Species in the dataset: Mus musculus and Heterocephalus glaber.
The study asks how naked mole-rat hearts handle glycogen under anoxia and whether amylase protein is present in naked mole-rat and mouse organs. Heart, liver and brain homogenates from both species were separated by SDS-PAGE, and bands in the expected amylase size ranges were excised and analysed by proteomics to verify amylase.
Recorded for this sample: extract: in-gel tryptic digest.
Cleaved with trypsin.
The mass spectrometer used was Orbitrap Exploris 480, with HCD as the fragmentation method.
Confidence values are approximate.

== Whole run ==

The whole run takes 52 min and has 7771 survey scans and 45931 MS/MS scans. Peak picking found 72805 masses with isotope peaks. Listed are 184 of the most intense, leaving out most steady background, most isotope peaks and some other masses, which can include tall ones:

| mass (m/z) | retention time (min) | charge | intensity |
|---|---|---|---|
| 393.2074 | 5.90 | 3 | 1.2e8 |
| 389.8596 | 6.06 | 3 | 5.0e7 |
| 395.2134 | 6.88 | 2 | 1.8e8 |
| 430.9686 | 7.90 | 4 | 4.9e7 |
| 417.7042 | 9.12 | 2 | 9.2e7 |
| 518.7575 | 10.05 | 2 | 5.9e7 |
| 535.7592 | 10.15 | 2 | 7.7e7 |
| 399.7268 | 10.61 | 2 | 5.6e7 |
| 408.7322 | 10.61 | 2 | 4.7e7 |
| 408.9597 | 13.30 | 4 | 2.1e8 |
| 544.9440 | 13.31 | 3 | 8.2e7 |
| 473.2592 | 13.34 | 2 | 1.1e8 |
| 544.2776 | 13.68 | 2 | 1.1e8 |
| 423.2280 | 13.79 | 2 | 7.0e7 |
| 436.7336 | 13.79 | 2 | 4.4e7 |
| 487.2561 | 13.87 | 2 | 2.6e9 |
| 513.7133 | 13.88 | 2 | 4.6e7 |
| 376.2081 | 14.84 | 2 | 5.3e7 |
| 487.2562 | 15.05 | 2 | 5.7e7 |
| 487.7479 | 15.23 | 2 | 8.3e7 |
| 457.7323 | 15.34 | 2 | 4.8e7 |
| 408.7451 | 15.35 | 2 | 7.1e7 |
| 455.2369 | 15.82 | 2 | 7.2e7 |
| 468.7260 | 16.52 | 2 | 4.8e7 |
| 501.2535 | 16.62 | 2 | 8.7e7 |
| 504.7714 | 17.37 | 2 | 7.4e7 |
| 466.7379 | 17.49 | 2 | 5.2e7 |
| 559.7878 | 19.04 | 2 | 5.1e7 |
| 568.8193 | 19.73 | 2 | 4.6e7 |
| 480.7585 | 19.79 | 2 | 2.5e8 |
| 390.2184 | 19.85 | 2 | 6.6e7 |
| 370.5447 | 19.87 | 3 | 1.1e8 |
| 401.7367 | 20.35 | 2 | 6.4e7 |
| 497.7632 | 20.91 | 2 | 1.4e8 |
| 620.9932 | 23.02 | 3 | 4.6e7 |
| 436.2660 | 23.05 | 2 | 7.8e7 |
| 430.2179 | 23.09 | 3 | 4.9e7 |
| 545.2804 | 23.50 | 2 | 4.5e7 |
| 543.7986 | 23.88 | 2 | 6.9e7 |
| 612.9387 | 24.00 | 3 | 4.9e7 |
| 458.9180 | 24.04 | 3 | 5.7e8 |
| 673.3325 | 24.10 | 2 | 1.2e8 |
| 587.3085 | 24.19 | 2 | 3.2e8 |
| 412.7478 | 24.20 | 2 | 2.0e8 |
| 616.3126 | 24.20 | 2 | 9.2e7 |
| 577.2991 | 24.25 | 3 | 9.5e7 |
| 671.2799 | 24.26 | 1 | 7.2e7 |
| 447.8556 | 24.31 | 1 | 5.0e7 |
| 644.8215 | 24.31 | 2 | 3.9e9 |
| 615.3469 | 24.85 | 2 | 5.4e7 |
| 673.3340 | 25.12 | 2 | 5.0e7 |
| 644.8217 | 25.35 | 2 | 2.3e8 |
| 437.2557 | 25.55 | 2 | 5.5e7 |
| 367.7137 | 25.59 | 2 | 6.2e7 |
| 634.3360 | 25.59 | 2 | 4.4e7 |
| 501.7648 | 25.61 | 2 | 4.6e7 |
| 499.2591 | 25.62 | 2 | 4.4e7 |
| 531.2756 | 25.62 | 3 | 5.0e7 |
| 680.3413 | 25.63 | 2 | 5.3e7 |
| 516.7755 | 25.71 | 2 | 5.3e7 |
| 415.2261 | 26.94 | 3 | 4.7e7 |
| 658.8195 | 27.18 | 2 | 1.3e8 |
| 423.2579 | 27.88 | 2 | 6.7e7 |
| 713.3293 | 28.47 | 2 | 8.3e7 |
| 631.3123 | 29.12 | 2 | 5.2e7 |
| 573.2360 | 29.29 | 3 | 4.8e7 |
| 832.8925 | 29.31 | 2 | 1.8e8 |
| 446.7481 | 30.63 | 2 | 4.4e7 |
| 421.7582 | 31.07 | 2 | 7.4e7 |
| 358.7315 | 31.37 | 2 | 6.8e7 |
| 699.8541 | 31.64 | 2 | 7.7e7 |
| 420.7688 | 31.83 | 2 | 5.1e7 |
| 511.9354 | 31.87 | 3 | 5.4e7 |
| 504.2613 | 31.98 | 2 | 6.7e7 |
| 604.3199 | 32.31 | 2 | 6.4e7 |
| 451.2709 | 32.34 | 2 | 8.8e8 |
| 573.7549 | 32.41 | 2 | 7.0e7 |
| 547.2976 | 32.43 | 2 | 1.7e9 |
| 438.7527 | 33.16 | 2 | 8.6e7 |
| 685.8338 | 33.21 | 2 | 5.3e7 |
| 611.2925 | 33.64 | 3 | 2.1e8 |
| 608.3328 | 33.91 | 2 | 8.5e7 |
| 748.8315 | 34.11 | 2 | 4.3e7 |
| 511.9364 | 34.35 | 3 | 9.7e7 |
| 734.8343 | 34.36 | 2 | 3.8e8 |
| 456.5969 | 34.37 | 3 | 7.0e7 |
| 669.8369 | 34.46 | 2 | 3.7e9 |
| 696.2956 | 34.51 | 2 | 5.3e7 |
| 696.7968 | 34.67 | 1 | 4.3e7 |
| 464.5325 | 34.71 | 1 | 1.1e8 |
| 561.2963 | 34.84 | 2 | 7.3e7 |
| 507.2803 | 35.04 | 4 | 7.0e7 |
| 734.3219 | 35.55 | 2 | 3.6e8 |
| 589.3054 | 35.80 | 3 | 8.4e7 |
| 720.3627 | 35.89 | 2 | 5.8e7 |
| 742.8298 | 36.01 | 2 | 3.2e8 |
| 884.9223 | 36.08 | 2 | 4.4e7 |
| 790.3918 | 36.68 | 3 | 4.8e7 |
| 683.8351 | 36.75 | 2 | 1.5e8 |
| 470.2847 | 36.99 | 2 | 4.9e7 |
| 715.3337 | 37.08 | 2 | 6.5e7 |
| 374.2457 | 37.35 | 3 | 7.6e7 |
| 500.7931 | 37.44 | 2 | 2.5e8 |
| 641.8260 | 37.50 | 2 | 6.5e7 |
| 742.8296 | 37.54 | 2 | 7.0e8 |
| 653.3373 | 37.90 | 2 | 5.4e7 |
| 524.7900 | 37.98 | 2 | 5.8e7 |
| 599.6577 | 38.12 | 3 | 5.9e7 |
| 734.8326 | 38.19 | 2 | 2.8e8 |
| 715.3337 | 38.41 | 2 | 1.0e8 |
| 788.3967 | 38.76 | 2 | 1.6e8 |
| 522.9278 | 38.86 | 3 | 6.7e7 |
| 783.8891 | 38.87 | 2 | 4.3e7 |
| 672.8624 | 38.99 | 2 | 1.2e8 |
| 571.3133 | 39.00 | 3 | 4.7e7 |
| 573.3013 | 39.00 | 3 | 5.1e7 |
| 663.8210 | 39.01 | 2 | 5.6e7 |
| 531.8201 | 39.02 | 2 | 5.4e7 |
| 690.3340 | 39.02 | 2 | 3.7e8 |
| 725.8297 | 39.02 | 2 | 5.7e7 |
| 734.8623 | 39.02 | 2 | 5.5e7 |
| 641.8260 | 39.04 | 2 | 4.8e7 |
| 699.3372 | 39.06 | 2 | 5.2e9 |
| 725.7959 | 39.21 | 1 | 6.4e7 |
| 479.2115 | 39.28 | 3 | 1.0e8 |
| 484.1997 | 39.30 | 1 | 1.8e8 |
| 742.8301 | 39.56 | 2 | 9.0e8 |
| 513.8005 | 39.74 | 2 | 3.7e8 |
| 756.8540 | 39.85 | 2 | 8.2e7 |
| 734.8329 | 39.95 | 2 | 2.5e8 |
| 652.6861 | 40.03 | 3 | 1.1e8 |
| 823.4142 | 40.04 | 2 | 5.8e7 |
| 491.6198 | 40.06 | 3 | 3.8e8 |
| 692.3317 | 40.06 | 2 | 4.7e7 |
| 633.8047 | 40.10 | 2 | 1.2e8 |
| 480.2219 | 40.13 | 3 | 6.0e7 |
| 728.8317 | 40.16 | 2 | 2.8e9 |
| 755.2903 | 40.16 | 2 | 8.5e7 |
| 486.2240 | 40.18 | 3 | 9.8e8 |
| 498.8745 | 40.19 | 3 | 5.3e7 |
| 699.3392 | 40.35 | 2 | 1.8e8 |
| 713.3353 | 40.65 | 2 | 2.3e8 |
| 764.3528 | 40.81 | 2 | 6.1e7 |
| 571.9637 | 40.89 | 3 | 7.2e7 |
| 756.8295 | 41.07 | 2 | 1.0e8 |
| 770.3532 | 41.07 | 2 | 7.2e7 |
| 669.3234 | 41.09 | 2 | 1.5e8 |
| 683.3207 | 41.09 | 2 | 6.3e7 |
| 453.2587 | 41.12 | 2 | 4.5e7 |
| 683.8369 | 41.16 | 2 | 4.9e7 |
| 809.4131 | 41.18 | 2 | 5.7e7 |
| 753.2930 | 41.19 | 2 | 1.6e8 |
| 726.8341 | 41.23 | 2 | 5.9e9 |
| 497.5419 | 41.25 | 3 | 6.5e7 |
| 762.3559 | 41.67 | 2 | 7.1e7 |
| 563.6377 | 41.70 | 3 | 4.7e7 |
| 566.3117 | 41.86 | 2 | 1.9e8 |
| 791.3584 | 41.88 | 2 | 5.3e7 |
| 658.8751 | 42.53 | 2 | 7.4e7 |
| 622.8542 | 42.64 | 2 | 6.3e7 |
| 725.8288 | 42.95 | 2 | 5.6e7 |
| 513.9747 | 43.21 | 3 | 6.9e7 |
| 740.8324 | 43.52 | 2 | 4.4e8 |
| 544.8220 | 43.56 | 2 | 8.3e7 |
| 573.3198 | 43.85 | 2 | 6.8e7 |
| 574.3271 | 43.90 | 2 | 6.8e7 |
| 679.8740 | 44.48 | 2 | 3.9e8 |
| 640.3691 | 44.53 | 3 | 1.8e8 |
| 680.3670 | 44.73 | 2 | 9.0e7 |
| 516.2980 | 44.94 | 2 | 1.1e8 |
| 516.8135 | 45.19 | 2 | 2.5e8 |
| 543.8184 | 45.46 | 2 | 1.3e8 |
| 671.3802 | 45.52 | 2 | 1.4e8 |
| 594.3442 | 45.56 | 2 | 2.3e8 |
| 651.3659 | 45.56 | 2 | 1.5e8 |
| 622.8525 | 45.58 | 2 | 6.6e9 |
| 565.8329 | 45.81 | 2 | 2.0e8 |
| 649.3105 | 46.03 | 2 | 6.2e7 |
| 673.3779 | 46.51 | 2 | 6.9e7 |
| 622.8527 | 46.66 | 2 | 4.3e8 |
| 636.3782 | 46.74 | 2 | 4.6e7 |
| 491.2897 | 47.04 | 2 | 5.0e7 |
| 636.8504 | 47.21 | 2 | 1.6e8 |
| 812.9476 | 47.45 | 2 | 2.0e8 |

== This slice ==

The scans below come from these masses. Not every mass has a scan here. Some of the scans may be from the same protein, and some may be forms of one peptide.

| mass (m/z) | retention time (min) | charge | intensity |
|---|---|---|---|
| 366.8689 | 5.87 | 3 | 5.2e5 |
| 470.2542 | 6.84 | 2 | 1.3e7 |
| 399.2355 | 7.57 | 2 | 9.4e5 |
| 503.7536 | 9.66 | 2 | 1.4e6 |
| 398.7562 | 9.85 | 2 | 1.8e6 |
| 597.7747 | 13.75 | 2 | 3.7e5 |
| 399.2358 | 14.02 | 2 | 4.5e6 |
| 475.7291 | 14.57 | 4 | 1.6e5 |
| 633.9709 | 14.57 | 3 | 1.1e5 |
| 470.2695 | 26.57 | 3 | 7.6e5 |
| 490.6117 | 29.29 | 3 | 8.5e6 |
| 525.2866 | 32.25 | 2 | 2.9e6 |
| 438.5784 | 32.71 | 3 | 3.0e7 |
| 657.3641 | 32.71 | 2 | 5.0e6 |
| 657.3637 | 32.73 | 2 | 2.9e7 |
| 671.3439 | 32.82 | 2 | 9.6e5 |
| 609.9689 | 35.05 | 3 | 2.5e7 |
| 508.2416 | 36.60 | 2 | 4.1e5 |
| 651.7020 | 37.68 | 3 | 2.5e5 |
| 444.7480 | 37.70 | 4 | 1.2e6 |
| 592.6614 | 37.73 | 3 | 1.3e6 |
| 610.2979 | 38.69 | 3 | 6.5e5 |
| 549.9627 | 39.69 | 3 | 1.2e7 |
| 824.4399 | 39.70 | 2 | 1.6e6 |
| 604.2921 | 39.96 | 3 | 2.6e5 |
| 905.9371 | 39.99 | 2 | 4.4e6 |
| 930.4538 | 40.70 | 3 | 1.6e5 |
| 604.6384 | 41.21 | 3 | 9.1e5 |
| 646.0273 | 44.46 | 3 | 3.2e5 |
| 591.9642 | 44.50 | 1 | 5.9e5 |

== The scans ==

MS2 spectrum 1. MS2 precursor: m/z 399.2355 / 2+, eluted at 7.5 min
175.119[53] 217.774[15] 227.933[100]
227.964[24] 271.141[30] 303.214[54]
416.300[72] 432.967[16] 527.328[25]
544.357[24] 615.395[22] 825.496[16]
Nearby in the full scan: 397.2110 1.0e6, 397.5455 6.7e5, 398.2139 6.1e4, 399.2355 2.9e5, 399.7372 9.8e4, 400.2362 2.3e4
Interpreted peaks: 175.12 y1 +R, 303.21 y2 +K, 416.30 y3 +I, 544.36 y4 +Q, 615.40 y5 +A, 527.33 y4-NH3, 271.14 int(AAQ)
Best candidate: (pyro)-QAAQIKR [99%]

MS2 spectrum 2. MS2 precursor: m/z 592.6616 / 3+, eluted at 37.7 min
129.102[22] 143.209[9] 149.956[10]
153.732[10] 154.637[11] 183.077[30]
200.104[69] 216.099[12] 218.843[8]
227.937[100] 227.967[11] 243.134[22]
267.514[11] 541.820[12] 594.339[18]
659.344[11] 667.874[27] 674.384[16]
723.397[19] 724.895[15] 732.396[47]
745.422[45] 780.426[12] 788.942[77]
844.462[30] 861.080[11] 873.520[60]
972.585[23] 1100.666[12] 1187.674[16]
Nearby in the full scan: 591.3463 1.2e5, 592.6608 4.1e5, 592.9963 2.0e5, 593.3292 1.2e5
Interpreted peaks: 674.38 y5, 745.42 y6 +A, 873.52 y7 +K, 972.59 y8 +V, 1187.67 y10 +SQ, 594.34 y10^2, 667.87 y11^2 +F, 732.40 y12^2 +E, 788.94 y13^2 +L, 200.10 b2 +AQ, 129.10 y1-H2O, 541.82 y9-H2O^2, 723.40 y12-H2O^2, 780.43 y13-NH3^2, 844.46 y14-NH3^2, 183.08 b2-NH3, 216.10 int(SQ), 243.13 int(LE)
Best candidate: AQLEFSQVKAEIERK [99%]

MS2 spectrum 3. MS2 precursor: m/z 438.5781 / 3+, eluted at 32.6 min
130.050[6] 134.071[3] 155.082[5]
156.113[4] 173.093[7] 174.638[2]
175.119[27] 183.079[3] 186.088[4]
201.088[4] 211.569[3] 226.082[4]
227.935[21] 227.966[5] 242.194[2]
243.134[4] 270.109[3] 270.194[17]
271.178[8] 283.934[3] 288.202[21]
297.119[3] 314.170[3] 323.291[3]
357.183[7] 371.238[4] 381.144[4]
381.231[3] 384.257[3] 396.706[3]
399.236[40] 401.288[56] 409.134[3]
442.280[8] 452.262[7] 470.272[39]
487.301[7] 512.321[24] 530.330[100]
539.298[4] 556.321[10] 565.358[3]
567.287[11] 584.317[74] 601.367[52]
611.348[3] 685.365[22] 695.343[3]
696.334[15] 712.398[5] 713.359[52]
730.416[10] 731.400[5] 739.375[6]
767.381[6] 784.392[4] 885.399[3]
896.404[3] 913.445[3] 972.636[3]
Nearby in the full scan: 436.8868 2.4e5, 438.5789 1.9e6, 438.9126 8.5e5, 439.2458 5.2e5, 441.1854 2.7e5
Interpreted peaks: 175.12 y1 +R, 288.20 y2 +L, 401.29 y3 +L, 530.33 y4 +E, 601.37 y5 +A, 730.42 y6 +E, 270.19 b2 +RL, 399.24 b3 +E, 470.27 b4 +A, 584.32 b5 +N, 713.36 b6 +E, 357.18 b6^2, 784.39 b7 +A, 913.45 b8 +E, 271.18 y2-NH3, 512.32 y4-H2O, 712.40 y6-H2O, 452.26 b4-H2O, 567.29 b5-NH3, 695.34 b6-H2O, 696.33 b6-NH3, 371.24 a3, 442.28 a4, 556.32 a5, 685.37 a6, 173.09 int(EA-CO), 183.08 int(EA-H2O), 186.09 int(AN), 201.09 int(EA), 243.13 int(LE), 314.17 int(LEA)
Best candidate: RLEANEAELLR [99%]

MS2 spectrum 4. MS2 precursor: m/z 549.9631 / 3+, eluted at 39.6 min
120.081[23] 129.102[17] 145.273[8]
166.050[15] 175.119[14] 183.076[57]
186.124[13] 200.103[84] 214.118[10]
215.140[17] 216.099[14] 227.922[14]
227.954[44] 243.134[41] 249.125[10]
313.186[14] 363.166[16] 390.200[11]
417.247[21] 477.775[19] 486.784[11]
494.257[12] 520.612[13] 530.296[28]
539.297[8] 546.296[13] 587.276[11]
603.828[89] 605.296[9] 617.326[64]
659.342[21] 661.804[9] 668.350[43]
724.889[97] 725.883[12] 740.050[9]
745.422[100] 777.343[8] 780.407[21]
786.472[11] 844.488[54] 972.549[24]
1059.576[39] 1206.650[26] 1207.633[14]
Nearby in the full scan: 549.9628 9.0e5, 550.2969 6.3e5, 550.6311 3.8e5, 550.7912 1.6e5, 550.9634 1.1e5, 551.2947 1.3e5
Relative to scan 2, this peptide measures about 128.10 Da lighter. Recurring here: scan 2's b2. Moved by the same mass: that scan's y5 to 546.30 (y4 here), y6 to 617.33 (y5 here), y7 to 745.42 (y6 here), y8 to 844.49 (y7 here), y10 to 1059.58 (y9 here).
Interpreted peaks: 175.12 y1 +R, 417.25 y3 +IE, 546.30 y4 +E, 617.33 y5 +A, 745.42 y6 +K, 844.49 y7 +V, 972.55 y8 +Q, 486.78 y8^2, 1059.58 y9 +S, 530.30 y9^2, 1206.65 y10 +F, 603.83 y10^2, 668.35 y11^2 +E, 724.89 y12^2 +L, 200.10 b2 +AQ, 313.19 b3 +L, 477.78 y8-H2O^2, 659.34 y11-H2O^2, 780.41 y13-NH3^2, 183.08 b2-NH3, 215.14 int(LE-CO), 216.10 int(SQ), 243.13 int(LE), 363.17 int(FSQ), 120.08 immonium F
Best candidate: AQLEFSQVKAEIER [99%]

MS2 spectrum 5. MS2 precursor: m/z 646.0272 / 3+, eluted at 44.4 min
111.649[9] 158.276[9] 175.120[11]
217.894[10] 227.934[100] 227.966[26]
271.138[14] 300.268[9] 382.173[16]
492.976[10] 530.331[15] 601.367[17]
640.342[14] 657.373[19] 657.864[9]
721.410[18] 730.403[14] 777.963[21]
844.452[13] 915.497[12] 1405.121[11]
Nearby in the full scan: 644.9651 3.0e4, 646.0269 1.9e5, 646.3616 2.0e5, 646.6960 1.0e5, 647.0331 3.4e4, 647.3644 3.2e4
Compared with scan 3, the neutral mass is about 622.35 Da heavier. Recurring here: scan 3's y1, y4, y5 and y6.
Interpreted peaks: 175.12 y1 +R, 530.33 y4 +ELL, 601.37 y5 +A, 730.40 y6 +E, 844.45 y7 +N, 915.50 y8 +A, 657.37 y11^2 +RLE, 721.41 y12^2 +K, 777.96 y13^2 +I, 382.17 b4, 640.34 precursor-NH3^3, 271.14 int(AAQ)
Best candidate: (pyro)-QAAQIKRLEANEAELLR [99%]

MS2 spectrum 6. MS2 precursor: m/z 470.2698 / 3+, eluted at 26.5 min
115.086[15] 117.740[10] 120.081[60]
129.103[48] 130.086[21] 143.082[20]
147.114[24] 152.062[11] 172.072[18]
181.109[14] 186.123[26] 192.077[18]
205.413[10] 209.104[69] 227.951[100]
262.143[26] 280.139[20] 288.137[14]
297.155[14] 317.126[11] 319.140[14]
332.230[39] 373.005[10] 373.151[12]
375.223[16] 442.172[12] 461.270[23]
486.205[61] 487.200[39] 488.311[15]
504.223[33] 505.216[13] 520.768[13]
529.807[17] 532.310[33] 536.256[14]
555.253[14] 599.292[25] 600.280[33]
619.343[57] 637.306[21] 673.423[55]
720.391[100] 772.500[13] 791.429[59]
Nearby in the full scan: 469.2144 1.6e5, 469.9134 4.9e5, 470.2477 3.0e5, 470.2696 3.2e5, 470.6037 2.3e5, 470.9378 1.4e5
Interpreted peaks: 147.11 y1 +K, 262.14 y2 +D, 375.22 y3 +L, 488.31 y4 +L, 673.42 y6 +GK, 772.50 y7 +V, 529.81 y11^2, 209.10 b2 +AH, 280.14 b3 +A, 536.26 b7, 637.31 b8 +T, 129.10 y1-H2O, 130.09 y1-NH3, 181.11 a2
Best candidate: AHAAAGGTVGKLLDK [99%]
Probably co-isolated: QGFGNIATSAEGKK, 3+, precursor 469.91. Ions: 332.23 y3, 461.27 y4, 504.22 b5, 532.31 y5, 619.34 y6, 720.39 y7, 791.43 y8

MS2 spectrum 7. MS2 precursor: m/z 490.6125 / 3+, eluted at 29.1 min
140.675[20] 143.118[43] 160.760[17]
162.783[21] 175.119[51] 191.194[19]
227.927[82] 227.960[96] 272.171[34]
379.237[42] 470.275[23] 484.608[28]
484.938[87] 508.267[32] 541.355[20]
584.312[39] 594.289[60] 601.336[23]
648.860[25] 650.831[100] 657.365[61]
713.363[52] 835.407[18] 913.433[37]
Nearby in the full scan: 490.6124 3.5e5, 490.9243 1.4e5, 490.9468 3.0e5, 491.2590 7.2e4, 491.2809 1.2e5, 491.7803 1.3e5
Relative to scan 3, this peptide measures about 156.10 Da heavier. The peaks in common include that scan's b4, b5, b6, b8 and y1.
Interpreted peaks: 175.12 y1 +R, 379.24 y6^2, 657.37 y11^2, 470.28 b4, 584.31 b5 +N, 713.36 b6 +E, 913.43 b8 +AE, 648.86 y11-NH3^2, 484.61 precursor-H2O^3, 484.94 precursor-NH3^3
Best candidate: RLEANEAELLRR [90%]

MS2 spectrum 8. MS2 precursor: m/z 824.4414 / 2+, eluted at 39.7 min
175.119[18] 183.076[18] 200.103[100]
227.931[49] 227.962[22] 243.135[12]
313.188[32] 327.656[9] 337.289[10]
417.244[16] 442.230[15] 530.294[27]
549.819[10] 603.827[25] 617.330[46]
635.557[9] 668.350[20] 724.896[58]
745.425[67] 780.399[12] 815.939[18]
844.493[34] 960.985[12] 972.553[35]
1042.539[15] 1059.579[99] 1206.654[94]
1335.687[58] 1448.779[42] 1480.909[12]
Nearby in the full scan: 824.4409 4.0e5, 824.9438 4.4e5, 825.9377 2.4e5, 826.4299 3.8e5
The same neutral mass as scan 4, at another charge and at about the same time. Recurring here: scan 4's y7, y8, y9, y9^2, y10, y10^2, y11^2 and y12^2.
Interpreted peaks: 175.12 y1 +R, 417.24 y3 +IE, 617.33 y5 +AE, 745.43 y6 +K, 844.49 y7 +V, 972.55 y8 +Q, 1059.58 y9 +S, 530.29 y9^2, 1206.65 y10 +F, 603.83 y10^2, 1335.69 y11 +E, 668.35 y11^2, 1448.78 y12 +L, 724.90 y12^2, 200.10 b2 +AQ, 313.19 b3 +L, 442.23 b4 +E, 1042.54 y9-NH3, 780.40 y13-NH3^2, 183.08 b2-NH3, 815.94 precursor-NH3^2, 243.14 int(LE)
Best candidate: AQLEFSQVKAEIER [99%]

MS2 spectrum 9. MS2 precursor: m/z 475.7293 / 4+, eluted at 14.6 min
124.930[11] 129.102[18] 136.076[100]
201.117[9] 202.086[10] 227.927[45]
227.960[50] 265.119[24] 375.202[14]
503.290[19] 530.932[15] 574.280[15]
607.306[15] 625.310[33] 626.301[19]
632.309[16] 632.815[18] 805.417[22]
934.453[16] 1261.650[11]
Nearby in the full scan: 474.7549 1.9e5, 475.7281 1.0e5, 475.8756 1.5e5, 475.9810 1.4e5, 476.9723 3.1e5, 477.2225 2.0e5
Interpreted peaks: 375.20 y3 +EAR, 503.29 y4 +K, 805.42 y7 +SSQ, 934.45 y8 +E, 632.31 y11^2 +SEL, 265.12 a2, 136.08 immonium Y, 632.82 y11^2+i
Best candidate: YEESKSELESSQKEAR [90%]

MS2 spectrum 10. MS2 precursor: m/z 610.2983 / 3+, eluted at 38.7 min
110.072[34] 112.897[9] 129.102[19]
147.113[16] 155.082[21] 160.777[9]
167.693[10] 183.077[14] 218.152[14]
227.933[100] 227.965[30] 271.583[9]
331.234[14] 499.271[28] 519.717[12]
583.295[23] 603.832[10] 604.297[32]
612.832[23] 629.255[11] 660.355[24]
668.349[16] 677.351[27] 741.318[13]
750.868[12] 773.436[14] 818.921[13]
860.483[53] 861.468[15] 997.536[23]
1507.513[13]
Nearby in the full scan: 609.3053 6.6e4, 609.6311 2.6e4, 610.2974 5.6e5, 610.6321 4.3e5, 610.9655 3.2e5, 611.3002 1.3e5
Interpreted peaks: 147.11 y1 +K, 218.15 y2 +A, 331.23 y3 +L, 660.36 y6 +Q(deam)AE, 773.44 y7 +I, 860.48 y8 +S, 997.54 y9 +H, 499.27 y9^2, 612.83 y12^2 +GAV, 677.35 y13^2 +E, 750.87 y14^2 +M(ox), 129.10 y1-H2O, 603.83 y12-H2O^2, 668.35 y13-H2O^2, 183.08 b2-NH3, 519.72 b10-H2O^2, 741.32 b14-NH3^2, 604.30 precursor-H2O^3, 110.07 immonium H
Best candidate: QAEM(ox)EGAVHSIQ(deam)AELAK [95%]

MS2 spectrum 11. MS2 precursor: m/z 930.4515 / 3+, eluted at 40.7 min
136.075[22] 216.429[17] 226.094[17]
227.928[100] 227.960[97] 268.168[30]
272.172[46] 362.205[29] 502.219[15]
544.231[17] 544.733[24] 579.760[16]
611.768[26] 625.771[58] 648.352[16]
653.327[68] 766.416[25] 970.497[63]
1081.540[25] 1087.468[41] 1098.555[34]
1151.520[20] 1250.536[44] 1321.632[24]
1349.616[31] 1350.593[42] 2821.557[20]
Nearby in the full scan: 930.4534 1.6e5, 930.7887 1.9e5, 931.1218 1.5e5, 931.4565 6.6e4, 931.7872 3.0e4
Interpreted peaks: none made
Best candidate: unknown

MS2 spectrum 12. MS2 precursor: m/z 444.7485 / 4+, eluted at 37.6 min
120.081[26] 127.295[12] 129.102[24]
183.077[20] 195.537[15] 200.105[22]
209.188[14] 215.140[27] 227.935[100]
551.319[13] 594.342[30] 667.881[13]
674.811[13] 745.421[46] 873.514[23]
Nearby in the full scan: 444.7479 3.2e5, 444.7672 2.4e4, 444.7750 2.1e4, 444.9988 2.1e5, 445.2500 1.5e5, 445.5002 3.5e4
The same neutral mass as scan 2, at another charge and at about the same time. The peaks in common include that scan's b2, y6, y7, y10^2 and y11^2.
Interpreted peaks: 745.42 y6, 873.51 y7 +K, 594.34 y10^2 +SQV, 667.88 y11^2 +F, 200.11 b2 +AQ, 129.10 y1-H2O, 183.08 b2-NH3, 120.08 immonium F
Best candidate: AQLEFSQVKAEIERK [90%]

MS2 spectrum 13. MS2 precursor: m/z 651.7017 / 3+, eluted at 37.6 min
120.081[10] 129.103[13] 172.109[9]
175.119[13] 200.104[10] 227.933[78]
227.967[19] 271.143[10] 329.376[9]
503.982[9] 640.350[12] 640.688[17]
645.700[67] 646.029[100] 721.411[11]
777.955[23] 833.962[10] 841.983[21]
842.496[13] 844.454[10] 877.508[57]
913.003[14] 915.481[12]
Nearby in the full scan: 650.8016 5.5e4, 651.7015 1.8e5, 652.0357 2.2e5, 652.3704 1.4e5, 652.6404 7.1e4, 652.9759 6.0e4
Against scan 5, this peptide measures about 17.02 Da heavier. Shared peaks include scan 5's y1, y7, y8, y12^2 and y13^2.
Interpreted peaks: 175.12 y1 +R, 844.45 y7, 915.48 y8 +A, 721.41 y12^2, 777.96 y13^2 +I, 841.98 y14^2 +Q, 877.51 y15^2 +A, 200.10 b2 +QA, 271.14 b3 +A, 172.11 a2, 645.70 precursor-H2O^3, 646.03 precursor-NH3^3
Best candidate: QAAQIKRLEANEAELLR [99%]

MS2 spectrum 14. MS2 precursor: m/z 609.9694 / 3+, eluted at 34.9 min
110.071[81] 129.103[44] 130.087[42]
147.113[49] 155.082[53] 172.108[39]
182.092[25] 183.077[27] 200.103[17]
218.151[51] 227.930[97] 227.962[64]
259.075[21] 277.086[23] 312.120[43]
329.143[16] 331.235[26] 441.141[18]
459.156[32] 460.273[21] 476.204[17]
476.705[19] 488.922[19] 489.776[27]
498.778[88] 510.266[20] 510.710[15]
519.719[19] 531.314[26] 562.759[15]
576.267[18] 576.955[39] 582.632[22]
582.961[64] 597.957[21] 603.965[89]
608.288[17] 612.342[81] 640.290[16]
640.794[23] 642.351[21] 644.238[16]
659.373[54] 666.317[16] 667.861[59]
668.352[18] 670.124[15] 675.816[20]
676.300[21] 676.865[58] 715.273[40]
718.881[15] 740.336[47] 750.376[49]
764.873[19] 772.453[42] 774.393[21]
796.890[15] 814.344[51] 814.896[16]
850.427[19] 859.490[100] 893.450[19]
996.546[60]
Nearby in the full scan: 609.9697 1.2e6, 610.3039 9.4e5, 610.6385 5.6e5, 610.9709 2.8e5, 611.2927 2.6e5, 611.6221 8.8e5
Compared with scan 10, the neutral mass is about 0.99 Da lighter. The peaks in common include that scan's y1, y2 and y3. Moved by the same mass, divided by the ion's charge: that scan's y6 to 659.37, y7 to 772.45, y8 to 859.49, y9 to 996.55, y9^2 to 498.78.
Interpreted peaks: 147.11 y1 +K, 218.15 y2 +A, 331.24 y3 +L, 460.27 y4 +E, 531.31 y5 +A, 659.37 y6 +Q, 772.45 y7 +I, 859.49 y8 +S, 996.55 y9 +H, 498.78 y9^2, 612.34 y12^2 +GAV, 676.87 y13^2 +E, 750.38 y14^2 +M(ox), 814.90 y15^2 +E, 850.43 y16^2 +A, 200.10 b2 +QA, 329.14 b3 +E, 129.10 y1-H2O, 130.09 y1-NH3, 642.35 y6-NH3, 489.78 y9-H2O^2, 667.86 y13-H2O^2, 668.35 y13-NH3^2, 182.09 b2-H2O, 183.08 b2-NH3, 312.12 b3-NH3, 459.16 b4-NH3, 644.24 b6-H2O, 715.27 b7-H2O, 814.34 b8-H2O, 476.20 b9-H2O^2, 519.72 b10-H2O^2, 576.27 b11-H2O^2, 640.29 b12-H2O^2, 640.79 b12-NH3^2, 675.82 b13-H2O^2, 676.30 b13-NH3^2, 740.34 b14-H2O^2, 172.11 a2, 603.97 precursor-H2O^3, 259.08 int(EM(ox)-H2O), 277.09 int(EM(ox)), 110.07 immonium H, 476.71 b9-H2O^2+i
Best candidate: QAEM(ox)EGAVHSIQAELAK [99%]

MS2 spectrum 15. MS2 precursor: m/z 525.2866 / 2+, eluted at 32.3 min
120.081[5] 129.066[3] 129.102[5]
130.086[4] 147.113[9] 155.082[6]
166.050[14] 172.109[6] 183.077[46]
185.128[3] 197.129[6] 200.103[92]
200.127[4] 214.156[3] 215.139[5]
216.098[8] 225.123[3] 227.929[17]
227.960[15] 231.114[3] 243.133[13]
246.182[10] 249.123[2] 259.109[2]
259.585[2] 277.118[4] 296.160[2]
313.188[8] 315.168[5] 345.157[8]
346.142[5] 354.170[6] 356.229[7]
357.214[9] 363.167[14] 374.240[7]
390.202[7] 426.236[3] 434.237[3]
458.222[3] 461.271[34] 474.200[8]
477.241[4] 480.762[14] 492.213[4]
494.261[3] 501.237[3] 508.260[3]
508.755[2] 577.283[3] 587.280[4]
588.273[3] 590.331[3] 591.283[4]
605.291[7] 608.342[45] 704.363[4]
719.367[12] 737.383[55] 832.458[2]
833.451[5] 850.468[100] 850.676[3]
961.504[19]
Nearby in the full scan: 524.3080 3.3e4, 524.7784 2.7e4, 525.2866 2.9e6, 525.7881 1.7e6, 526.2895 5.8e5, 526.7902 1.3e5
Relative to scan 4, the neutral mass is about 598.31 Da lighter. Shared peaks include scan 4's b2 and b3. Shifted by that mass: scan 4's y6 to 147.11 (y1 here), y7 to 246.18 (y2 here), y8 to 374.24 (y3 here), y9 to 461.27 (y4 here), y10 to 608.34 (y5 here).
Interpreted peaks: 147.11 y1 +K, 246.18 y2 +V, 374.24 y3 +Q, 461.27 y4 +S, 608.34 y5 +F, 737.38 y6 +E, 850.47 y7 +L, 200.10 b2 +AQ, 313.19 b3 +L, 129.10 y1-H2O, 130.09 y1-NH3, 356.23 y3-H2O, 357.21 y3-NH3, 590.33 y5-H2O, 719.37 y6-H2O, 832.46 y7-H2O, 961.50 y8-NH3, 480.76 y8-H2O^2, 183.08 b2-NH3, 296.16 b3-NH3, 172.11 a2, 215.14 int(LE-CO), 216.10 int(SQ), 225.12 int(LE-H2O), 243.13 int(LE), 249.12 int(EF-CO), 259.11 int(EF-H2O), 277.12 int(EF), 315.17 int(SQV), 345.16 int(FSQ-H2O), 363.17 int(FSQ), 390.20 int(LEF), 492.21 int(EFSQ), 120.08 immonium F
Best candidate: AQLEFSQVK [99%]

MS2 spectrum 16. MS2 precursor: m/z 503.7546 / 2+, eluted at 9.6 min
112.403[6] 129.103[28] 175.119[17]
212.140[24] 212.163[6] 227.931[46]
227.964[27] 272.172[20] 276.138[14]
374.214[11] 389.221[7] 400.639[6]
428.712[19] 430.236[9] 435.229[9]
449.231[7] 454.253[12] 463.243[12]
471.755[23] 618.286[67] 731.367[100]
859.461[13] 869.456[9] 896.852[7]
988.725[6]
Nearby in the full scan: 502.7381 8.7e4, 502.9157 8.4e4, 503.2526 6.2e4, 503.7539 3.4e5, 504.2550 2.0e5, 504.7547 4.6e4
Interpreted peaks: 175.12 y1 +R, 374.21 y3 +AQ, 618.29 y5 +DE, 731.37 y6 +L, 859.46 y7 +K, 430.24 y7^2, 276.14 b2 +M(ox)K, 389.22 b3 +L, 212.14 b2-CH4SO, 471.76 precursor-CH4SO^2
Best candidate: M(ox)KLDEAQR [99%]

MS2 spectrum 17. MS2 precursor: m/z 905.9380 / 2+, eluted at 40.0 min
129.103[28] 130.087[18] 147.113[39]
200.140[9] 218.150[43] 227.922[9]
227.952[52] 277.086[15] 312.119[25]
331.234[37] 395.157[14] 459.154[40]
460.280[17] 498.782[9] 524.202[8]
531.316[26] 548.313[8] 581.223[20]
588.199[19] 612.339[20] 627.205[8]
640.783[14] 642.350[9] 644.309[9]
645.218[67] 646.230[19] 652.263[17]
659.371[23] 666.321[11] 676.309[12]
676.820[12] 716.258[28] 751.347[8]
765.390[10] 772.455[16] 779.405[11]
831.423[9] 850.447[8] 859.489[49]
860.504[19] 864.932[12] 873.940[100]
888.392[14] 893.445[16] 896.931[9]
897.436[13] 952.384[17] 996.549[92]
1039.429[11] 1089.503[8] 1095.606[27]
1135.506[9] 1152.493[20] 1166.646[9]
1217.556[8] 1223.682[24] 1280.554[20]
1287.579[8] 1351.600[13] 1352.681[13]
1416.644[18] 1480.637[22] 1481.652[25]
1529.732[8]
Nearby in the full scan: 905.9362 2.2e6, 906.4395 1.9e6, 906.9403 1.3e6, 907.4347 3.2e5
Against scan 14, the neutral mass is about 17.02 Da lighter. Shared peaks include scan 14's y4, y5, y6, y7, y8, y9, y9^2 and y12^2. Moved by the same mass: scan 14's b3 to 312.12.
Interpreted peaks: 147.11 y1 +K, 218.15 y2 +A, 331.23 y3 +L, 460.28 y4 +E, 531.32 y5 +A, 659.37 y6 +Q, 772.46 y7 +I, 859.49 y8 +S, 996.55 y9 +H, 498.78 y9^2, 1095.61 y10 +V, 548.31 y10^2, 1166.65 y11 +A, 1223.68 y12 +G, 612.34 y12^2, 312.12 b3 +(pyro)-QAE, 459.15 b4 +M(ox), 588.20 b5 +E, 645.22 b6 +G, 716.26 b7 +A, 952.38 b9 +VH, 1039.43 b10 +S, 1152.49 b11 +I, 1280.55 b12 +Q, 640.78 b12^2, 1351.60 b13 +A, 676.31 b13^2, 1480.64 b14 +E, 129.10 y1-H2O, 130.09 y1-NH3, 200.14 y2-H2O, 642.35 y6-NH3, 395.16 b4-CH4SO, 524.20 b5-CH4SO, 581.22 b6-CH4SO, 627.21 b6-H2O, 652.26 b7-CH4SO, 888.39 b9-CH4SO, 1416.64 b14-CH4SO, 1529.73 b15-CH4SO, 873.94 precursor-CH4SO^2, 896.93 precursor-H2O^2, 897.44 precursor-NH3^2, 277.09 int(EM(ox)), 1481.65 b14+i
Best candidate: (pyro)-QAEM(ox)EGAVHSIQAELAK [99%]

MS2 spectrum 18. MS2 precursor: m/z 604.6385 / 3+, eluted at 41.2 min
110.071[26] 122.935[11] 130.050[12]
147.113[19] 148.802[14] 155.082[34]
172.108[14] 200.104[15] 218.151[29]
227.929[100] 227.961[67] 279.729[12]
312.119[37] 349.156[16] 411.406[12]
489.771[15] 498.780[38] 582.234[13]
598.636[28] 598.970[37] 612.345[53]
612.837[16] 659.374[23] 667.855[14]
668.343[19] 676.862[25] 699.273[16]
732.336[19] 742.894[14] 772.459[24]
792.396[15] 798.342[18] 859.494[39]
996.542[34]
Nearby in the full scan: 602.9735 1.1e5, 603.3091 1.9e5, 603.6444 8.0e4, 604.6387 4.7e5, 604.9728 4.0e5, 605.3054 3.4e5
Compared with scan 14, the neutral mass is about 15.99 Da lighter. Shared peaks include that scan's y2, y6, y7, y8, y9, y9^2, y12^2 and y13^2.
Interpreted peaks: 147.11 y1 +K, 218.15 y2 +A, 659.37 y6, 772.46 y7 +I, 859.49 y8 +S, 996.54 y9 +H, 498.78 y9^2, 612.35 y12^2 +GAV, 676.86 y13^2 +E, 200.10 b2 +QA, 489.77 y9-H2O^2, 667.86 y13-H2O^2, 312.12 b3-NH3, 699.27 b7-H2O, 798.34 b8-H2O, 732.34 b14-H2O^2, 172.11 a2, 598.64 precursor-H2O^3, 598.97 precursor-NH3^3, 110.07 immonium H
Best candidate: QAEMEGAVHSIQAELAK [99%]

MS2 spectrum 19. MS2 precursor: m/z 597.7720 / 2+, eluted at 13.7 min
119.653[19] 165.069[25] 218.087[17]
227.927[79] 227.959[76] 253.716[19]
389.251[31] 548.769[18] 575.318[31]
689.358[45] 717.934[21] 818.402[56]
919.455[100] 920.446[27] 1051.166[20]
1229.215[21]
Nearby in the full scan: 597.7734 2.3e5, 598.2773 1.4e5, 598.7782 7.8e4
Interpreted peaks: 389.25 y3 +LTR, 575.32 y5 +GE, 689.36 y6 +N, 818.40 y7 +E, 919.46 y8 +T
Best candidate: M(ox)QTENGELTR [90%]

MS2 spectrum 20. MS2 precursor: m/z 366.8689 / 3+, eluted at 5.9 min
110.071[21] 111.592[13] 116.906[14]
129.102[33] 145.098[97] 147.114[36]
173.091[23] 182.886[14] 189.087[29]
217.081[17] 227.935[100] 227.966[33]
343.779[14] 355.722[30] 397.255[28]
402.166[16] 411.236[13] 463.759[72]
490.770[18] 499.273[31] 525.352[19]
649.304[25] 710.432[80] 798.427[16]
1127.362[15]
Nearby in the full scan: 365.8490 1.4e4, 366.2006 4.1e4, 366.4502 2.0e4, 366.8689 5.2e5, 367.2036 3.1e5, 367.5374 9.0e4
Interpreted peaks: 147.11 y1 +K, 397.26 y3 +HL, 525.35 y4 +K, 710.43 y6 +GQ, 355.72 y6^2, 463.76 y8^2 +SE, 499.27 y9^2 +A, 173.09 b2 +TA, 129.10 y1-H2O, 411.24 y7-H2O^2, 490.77 y9-NH3^2, 145.10 a2, 189.09 int(SE-CO), 217.08 int(SE), 110.07 immonium H
Best candidate: TASEGQKHLK [99%]

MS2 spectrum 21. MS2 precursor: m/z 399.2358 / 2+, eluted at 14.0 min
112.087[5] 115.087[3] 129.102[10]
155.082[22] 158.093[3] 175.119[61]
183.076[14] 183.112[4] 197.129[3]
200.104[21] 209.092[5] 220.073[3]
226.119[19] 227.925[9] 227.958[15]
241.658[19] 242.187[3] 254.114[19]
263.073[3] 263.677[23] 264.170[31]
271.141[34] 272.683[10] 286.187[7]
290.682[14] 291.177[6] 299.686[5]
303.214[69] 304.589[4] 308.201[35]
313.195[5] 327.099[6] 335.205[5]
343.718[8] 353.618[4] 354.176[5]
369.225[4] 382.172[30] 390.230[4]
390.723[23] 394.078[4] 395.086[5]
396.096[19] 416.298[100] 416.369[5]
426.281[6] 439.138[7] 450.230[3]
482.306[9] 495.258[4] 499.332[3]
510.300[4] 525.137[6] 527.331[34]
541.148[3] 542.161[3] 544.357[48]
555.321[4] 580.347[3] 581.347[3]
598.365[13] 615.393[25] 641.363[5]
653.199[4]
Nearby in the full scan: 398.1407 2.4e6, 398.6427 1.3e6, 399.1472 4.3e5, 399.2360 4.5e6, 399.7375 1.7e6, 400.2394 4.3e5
The same precursor as scan 1, but 6 min later. Recurring here: scan 1's y1, y2, y3, y4 and y5.
Interpreted peaks: 175.12 y1 +R, 303.21 y2 +K, 416.30 y3 +I, 544.36 y4 +Q, 272.68 y4^2, 615.39 y5 +A, 308.20 y5^2, 343.72 y6^2 +A, 183.08 b2 +(pyro)-QA, 254.11 b3 +A, 382.17 b4 +Q, 495.26 b5 +I, 158.09 y1-NH3, 286.19 y2-NH3, 527.33 y4-NH3, 264.17 y4-NH3^2, 598.37 y5-NH3, 299.69 y5-NH3^2, 335.21 y6-NH3^2, 155.08 a2, 226.12 a3, 354.18 a4, 390.23 precursor-H2O^2, 390.72 precursor-NH3^2, 200.10 int(AQ), 242.19 int(IK), 271.14 int(AAQ), 112.09 immonium R-NH3
Best candidate: (pyro)-QAAQIKR [99%]

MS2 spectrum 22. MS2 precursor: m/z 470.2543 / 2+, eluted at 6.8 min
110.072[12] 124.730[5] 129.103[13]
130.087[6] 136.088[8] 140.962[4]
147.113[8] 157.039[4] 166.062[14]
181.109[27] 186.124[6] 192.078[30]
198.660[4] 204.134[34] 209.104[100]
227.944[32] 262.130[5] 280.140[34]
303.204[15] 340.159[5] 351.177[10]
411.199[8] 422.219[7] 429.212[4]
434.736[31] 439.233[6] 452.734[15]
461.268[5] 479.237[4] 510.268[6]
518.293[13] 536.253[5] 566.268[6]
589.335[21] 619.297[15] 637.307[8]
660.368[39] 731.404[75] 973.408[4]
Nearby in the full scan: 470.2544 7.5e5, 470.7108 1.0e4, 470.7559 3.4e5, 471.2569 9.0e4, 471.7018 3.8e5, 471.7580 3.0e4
Relative to scan 6, the neutral mass is about 469.29 Da lighter. Recurring here: that scan's b2, b3, b7, b8 and y1. Shifted by that mass: that scan's y6 to 204.13 (y2 here), y7 to 303.20 (y3 here).
Interpreted peaks: 147.11 y1 +K, 204.13 y2 +G, 303.20 y3 +V, 461.27 y5 +GT, 518.29 y6 +G, 589.34 y7 +A, 660.37 y8 +A, 731.40 y9 +A, 434.74 y10^2 +H, 209.10 b2 +AH, 280.14 b3 +A, 351.18 b4 +A, 422.22 b5 +A, 479.24 b6 +G, 536.25 b7 +G, 637.31 b8 +T, 129.10 y1-H2O, 130.09 y1-NH3, 186.12 y2-H2O, 262.13 b3-H2O, 619.30 b8-H2O, 181.11 a2, 110.07 immonium H
Best candidate: AHAAAGGTVGK [99%]

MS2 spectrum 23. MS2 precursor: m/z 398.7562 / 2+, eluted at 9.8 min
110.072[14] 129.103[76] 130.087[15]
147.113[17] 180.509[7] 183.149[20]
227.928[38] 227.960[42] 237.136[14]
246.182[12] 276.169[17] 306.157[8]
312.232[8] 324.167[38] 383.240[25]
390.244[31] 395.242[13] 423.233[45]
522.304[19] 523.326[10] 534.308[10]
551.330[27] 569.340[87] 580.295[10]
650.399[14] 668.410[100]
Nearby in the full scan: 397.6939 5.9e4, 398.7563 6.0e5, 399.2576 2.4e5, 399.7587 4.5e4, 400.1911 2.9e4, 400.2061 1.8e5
Interpreted peaks: 147.11 y1 +K, 246.18 y2 +V, 383.24 y3 +H, 569.34 y5 +SV, 668.41 y6 +V, 551.33 b5, 276.17 b5^2, 650.40 b6 +V, 129.10 y1-H2O, 130.09 y1-NH3, 534.31 b5-NH3, 390.24 precursor-NH3^2, 237.14 int(VH), 306.16 int(SVH-H2O), 324.17 int(SVH), 423.23 int(VSVH), 110.07 immonium H
Best candidate: KVSVHVK [99%]

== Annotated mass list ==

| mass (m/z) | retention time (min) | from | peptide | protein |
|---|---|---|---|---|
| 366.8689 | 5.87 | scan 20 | TASEGQKHLK | Myosin-6 (G5ASL9) |
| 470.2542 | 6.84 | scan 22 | AHAAAGGTVGK | Cavin1 |
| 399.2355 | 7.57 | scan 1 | (pyro)-QAAQIKR | Cavin1 |
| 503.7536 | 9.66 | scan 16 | M(ox)KLDEAQR | Myosin-6 (G5ASL9) |
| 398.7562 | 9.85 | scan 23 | KVSVHVK | Cavin1 |
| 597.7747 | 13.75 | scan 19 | M(ox)QTENGELTR | Myosin-6 (G5ASL9) |
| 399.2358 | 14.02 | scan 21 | (pyro)-QAAQIKR | Cavin1 |
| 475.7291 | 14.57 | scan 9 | YEESKSELESSQKEAR | Myosin-6 (G5ASL9) |
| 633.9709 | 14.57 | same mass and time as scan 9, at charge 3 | YEESKSELESSQKEAR | Myosin-6 (G5ASL9) |
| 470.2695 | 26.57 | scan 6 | AHAAAGGTVGKLLDK | Cavin1 |
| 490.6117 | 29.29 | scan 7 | RLEANEAELLRR | Cavin1 |
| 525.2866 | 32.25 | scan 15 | AQLEFSQVK | Myosin-6 (G5ASL9) |
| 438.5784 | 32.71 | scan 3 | RLEANEAELLR | Cavin1 |
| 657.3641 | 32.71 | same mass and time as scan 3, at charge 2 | RLEANEAELLR | Cavin1 |
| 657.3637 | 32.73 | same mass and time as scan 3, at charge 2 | RLEANEAELLR | Cavin1 |
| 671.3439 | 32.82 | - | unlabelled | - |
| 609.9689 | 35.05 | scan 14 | QAEM(ox)EGAVHSIQAELAK | Cavin1 |
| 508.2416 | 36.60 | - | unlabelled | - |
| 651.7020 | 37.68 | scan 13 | QAAQIKRLEANEAELLR | Cavin1 |
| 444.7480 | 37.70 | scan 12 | AQLEFSQVKAEIERK | Myosin-6 (G5ASL9) |
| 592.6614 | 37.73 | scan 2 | AQLEFSQVKAEIERK | Myosin-6 (G5ASL9) |
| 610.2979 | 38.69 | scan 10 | QAEM(ox)EGAVHSIQ(deam)AELAK | Cavin1 |
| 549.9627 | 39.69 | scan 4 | AQLEFSQVKAEIER | Myosin-6 (G5ASL9) |
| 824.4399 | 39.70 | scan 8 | AQLEFSQVKAEIER | Myosin-6 (G5ASL9) |
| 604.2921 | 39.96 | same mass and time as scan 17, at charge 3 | (pyro)-QAEM(ox)EGAVHSIQAELAK | Cavin1 |
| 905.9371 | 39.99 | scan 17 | (pyro)-QAEM(ox)EGAVHSIQAELAK | Cavin1 |
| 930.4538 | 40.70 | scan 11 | unlabelled | - |
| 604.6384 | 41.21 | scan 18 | QAEMEGAVHSIQAELAK | Cavin1 |
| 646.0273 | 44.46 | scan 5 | (pyro)-QAAQIKRLEANEAELLR | Cavin1 |
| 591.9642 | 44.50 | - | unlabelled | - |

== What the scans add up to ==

- Scans 1, 3, 5, 6, 7, 10, 13, 14, 17, 18, 21, 22 and 23: 8 peptides of Polymerase I and transcript release factor (Cavin1, A0AAX6PT09, Heterocephalus glaber). These scans cover residues 80-96, 100-114, 117-123 and 132-149 of its 391 residues.
- Scans 2, 4, 8, 9, 12, 15, 16, 19 and 20: 7 peptides of Myosin-6 (GW7_06150, G5ASL9, Heterocephalus glaber). These scans cover residues 3442-3449, 3461-3470, 3641-3656, 3742-3756 and 3816-3825 of its 4163 residues.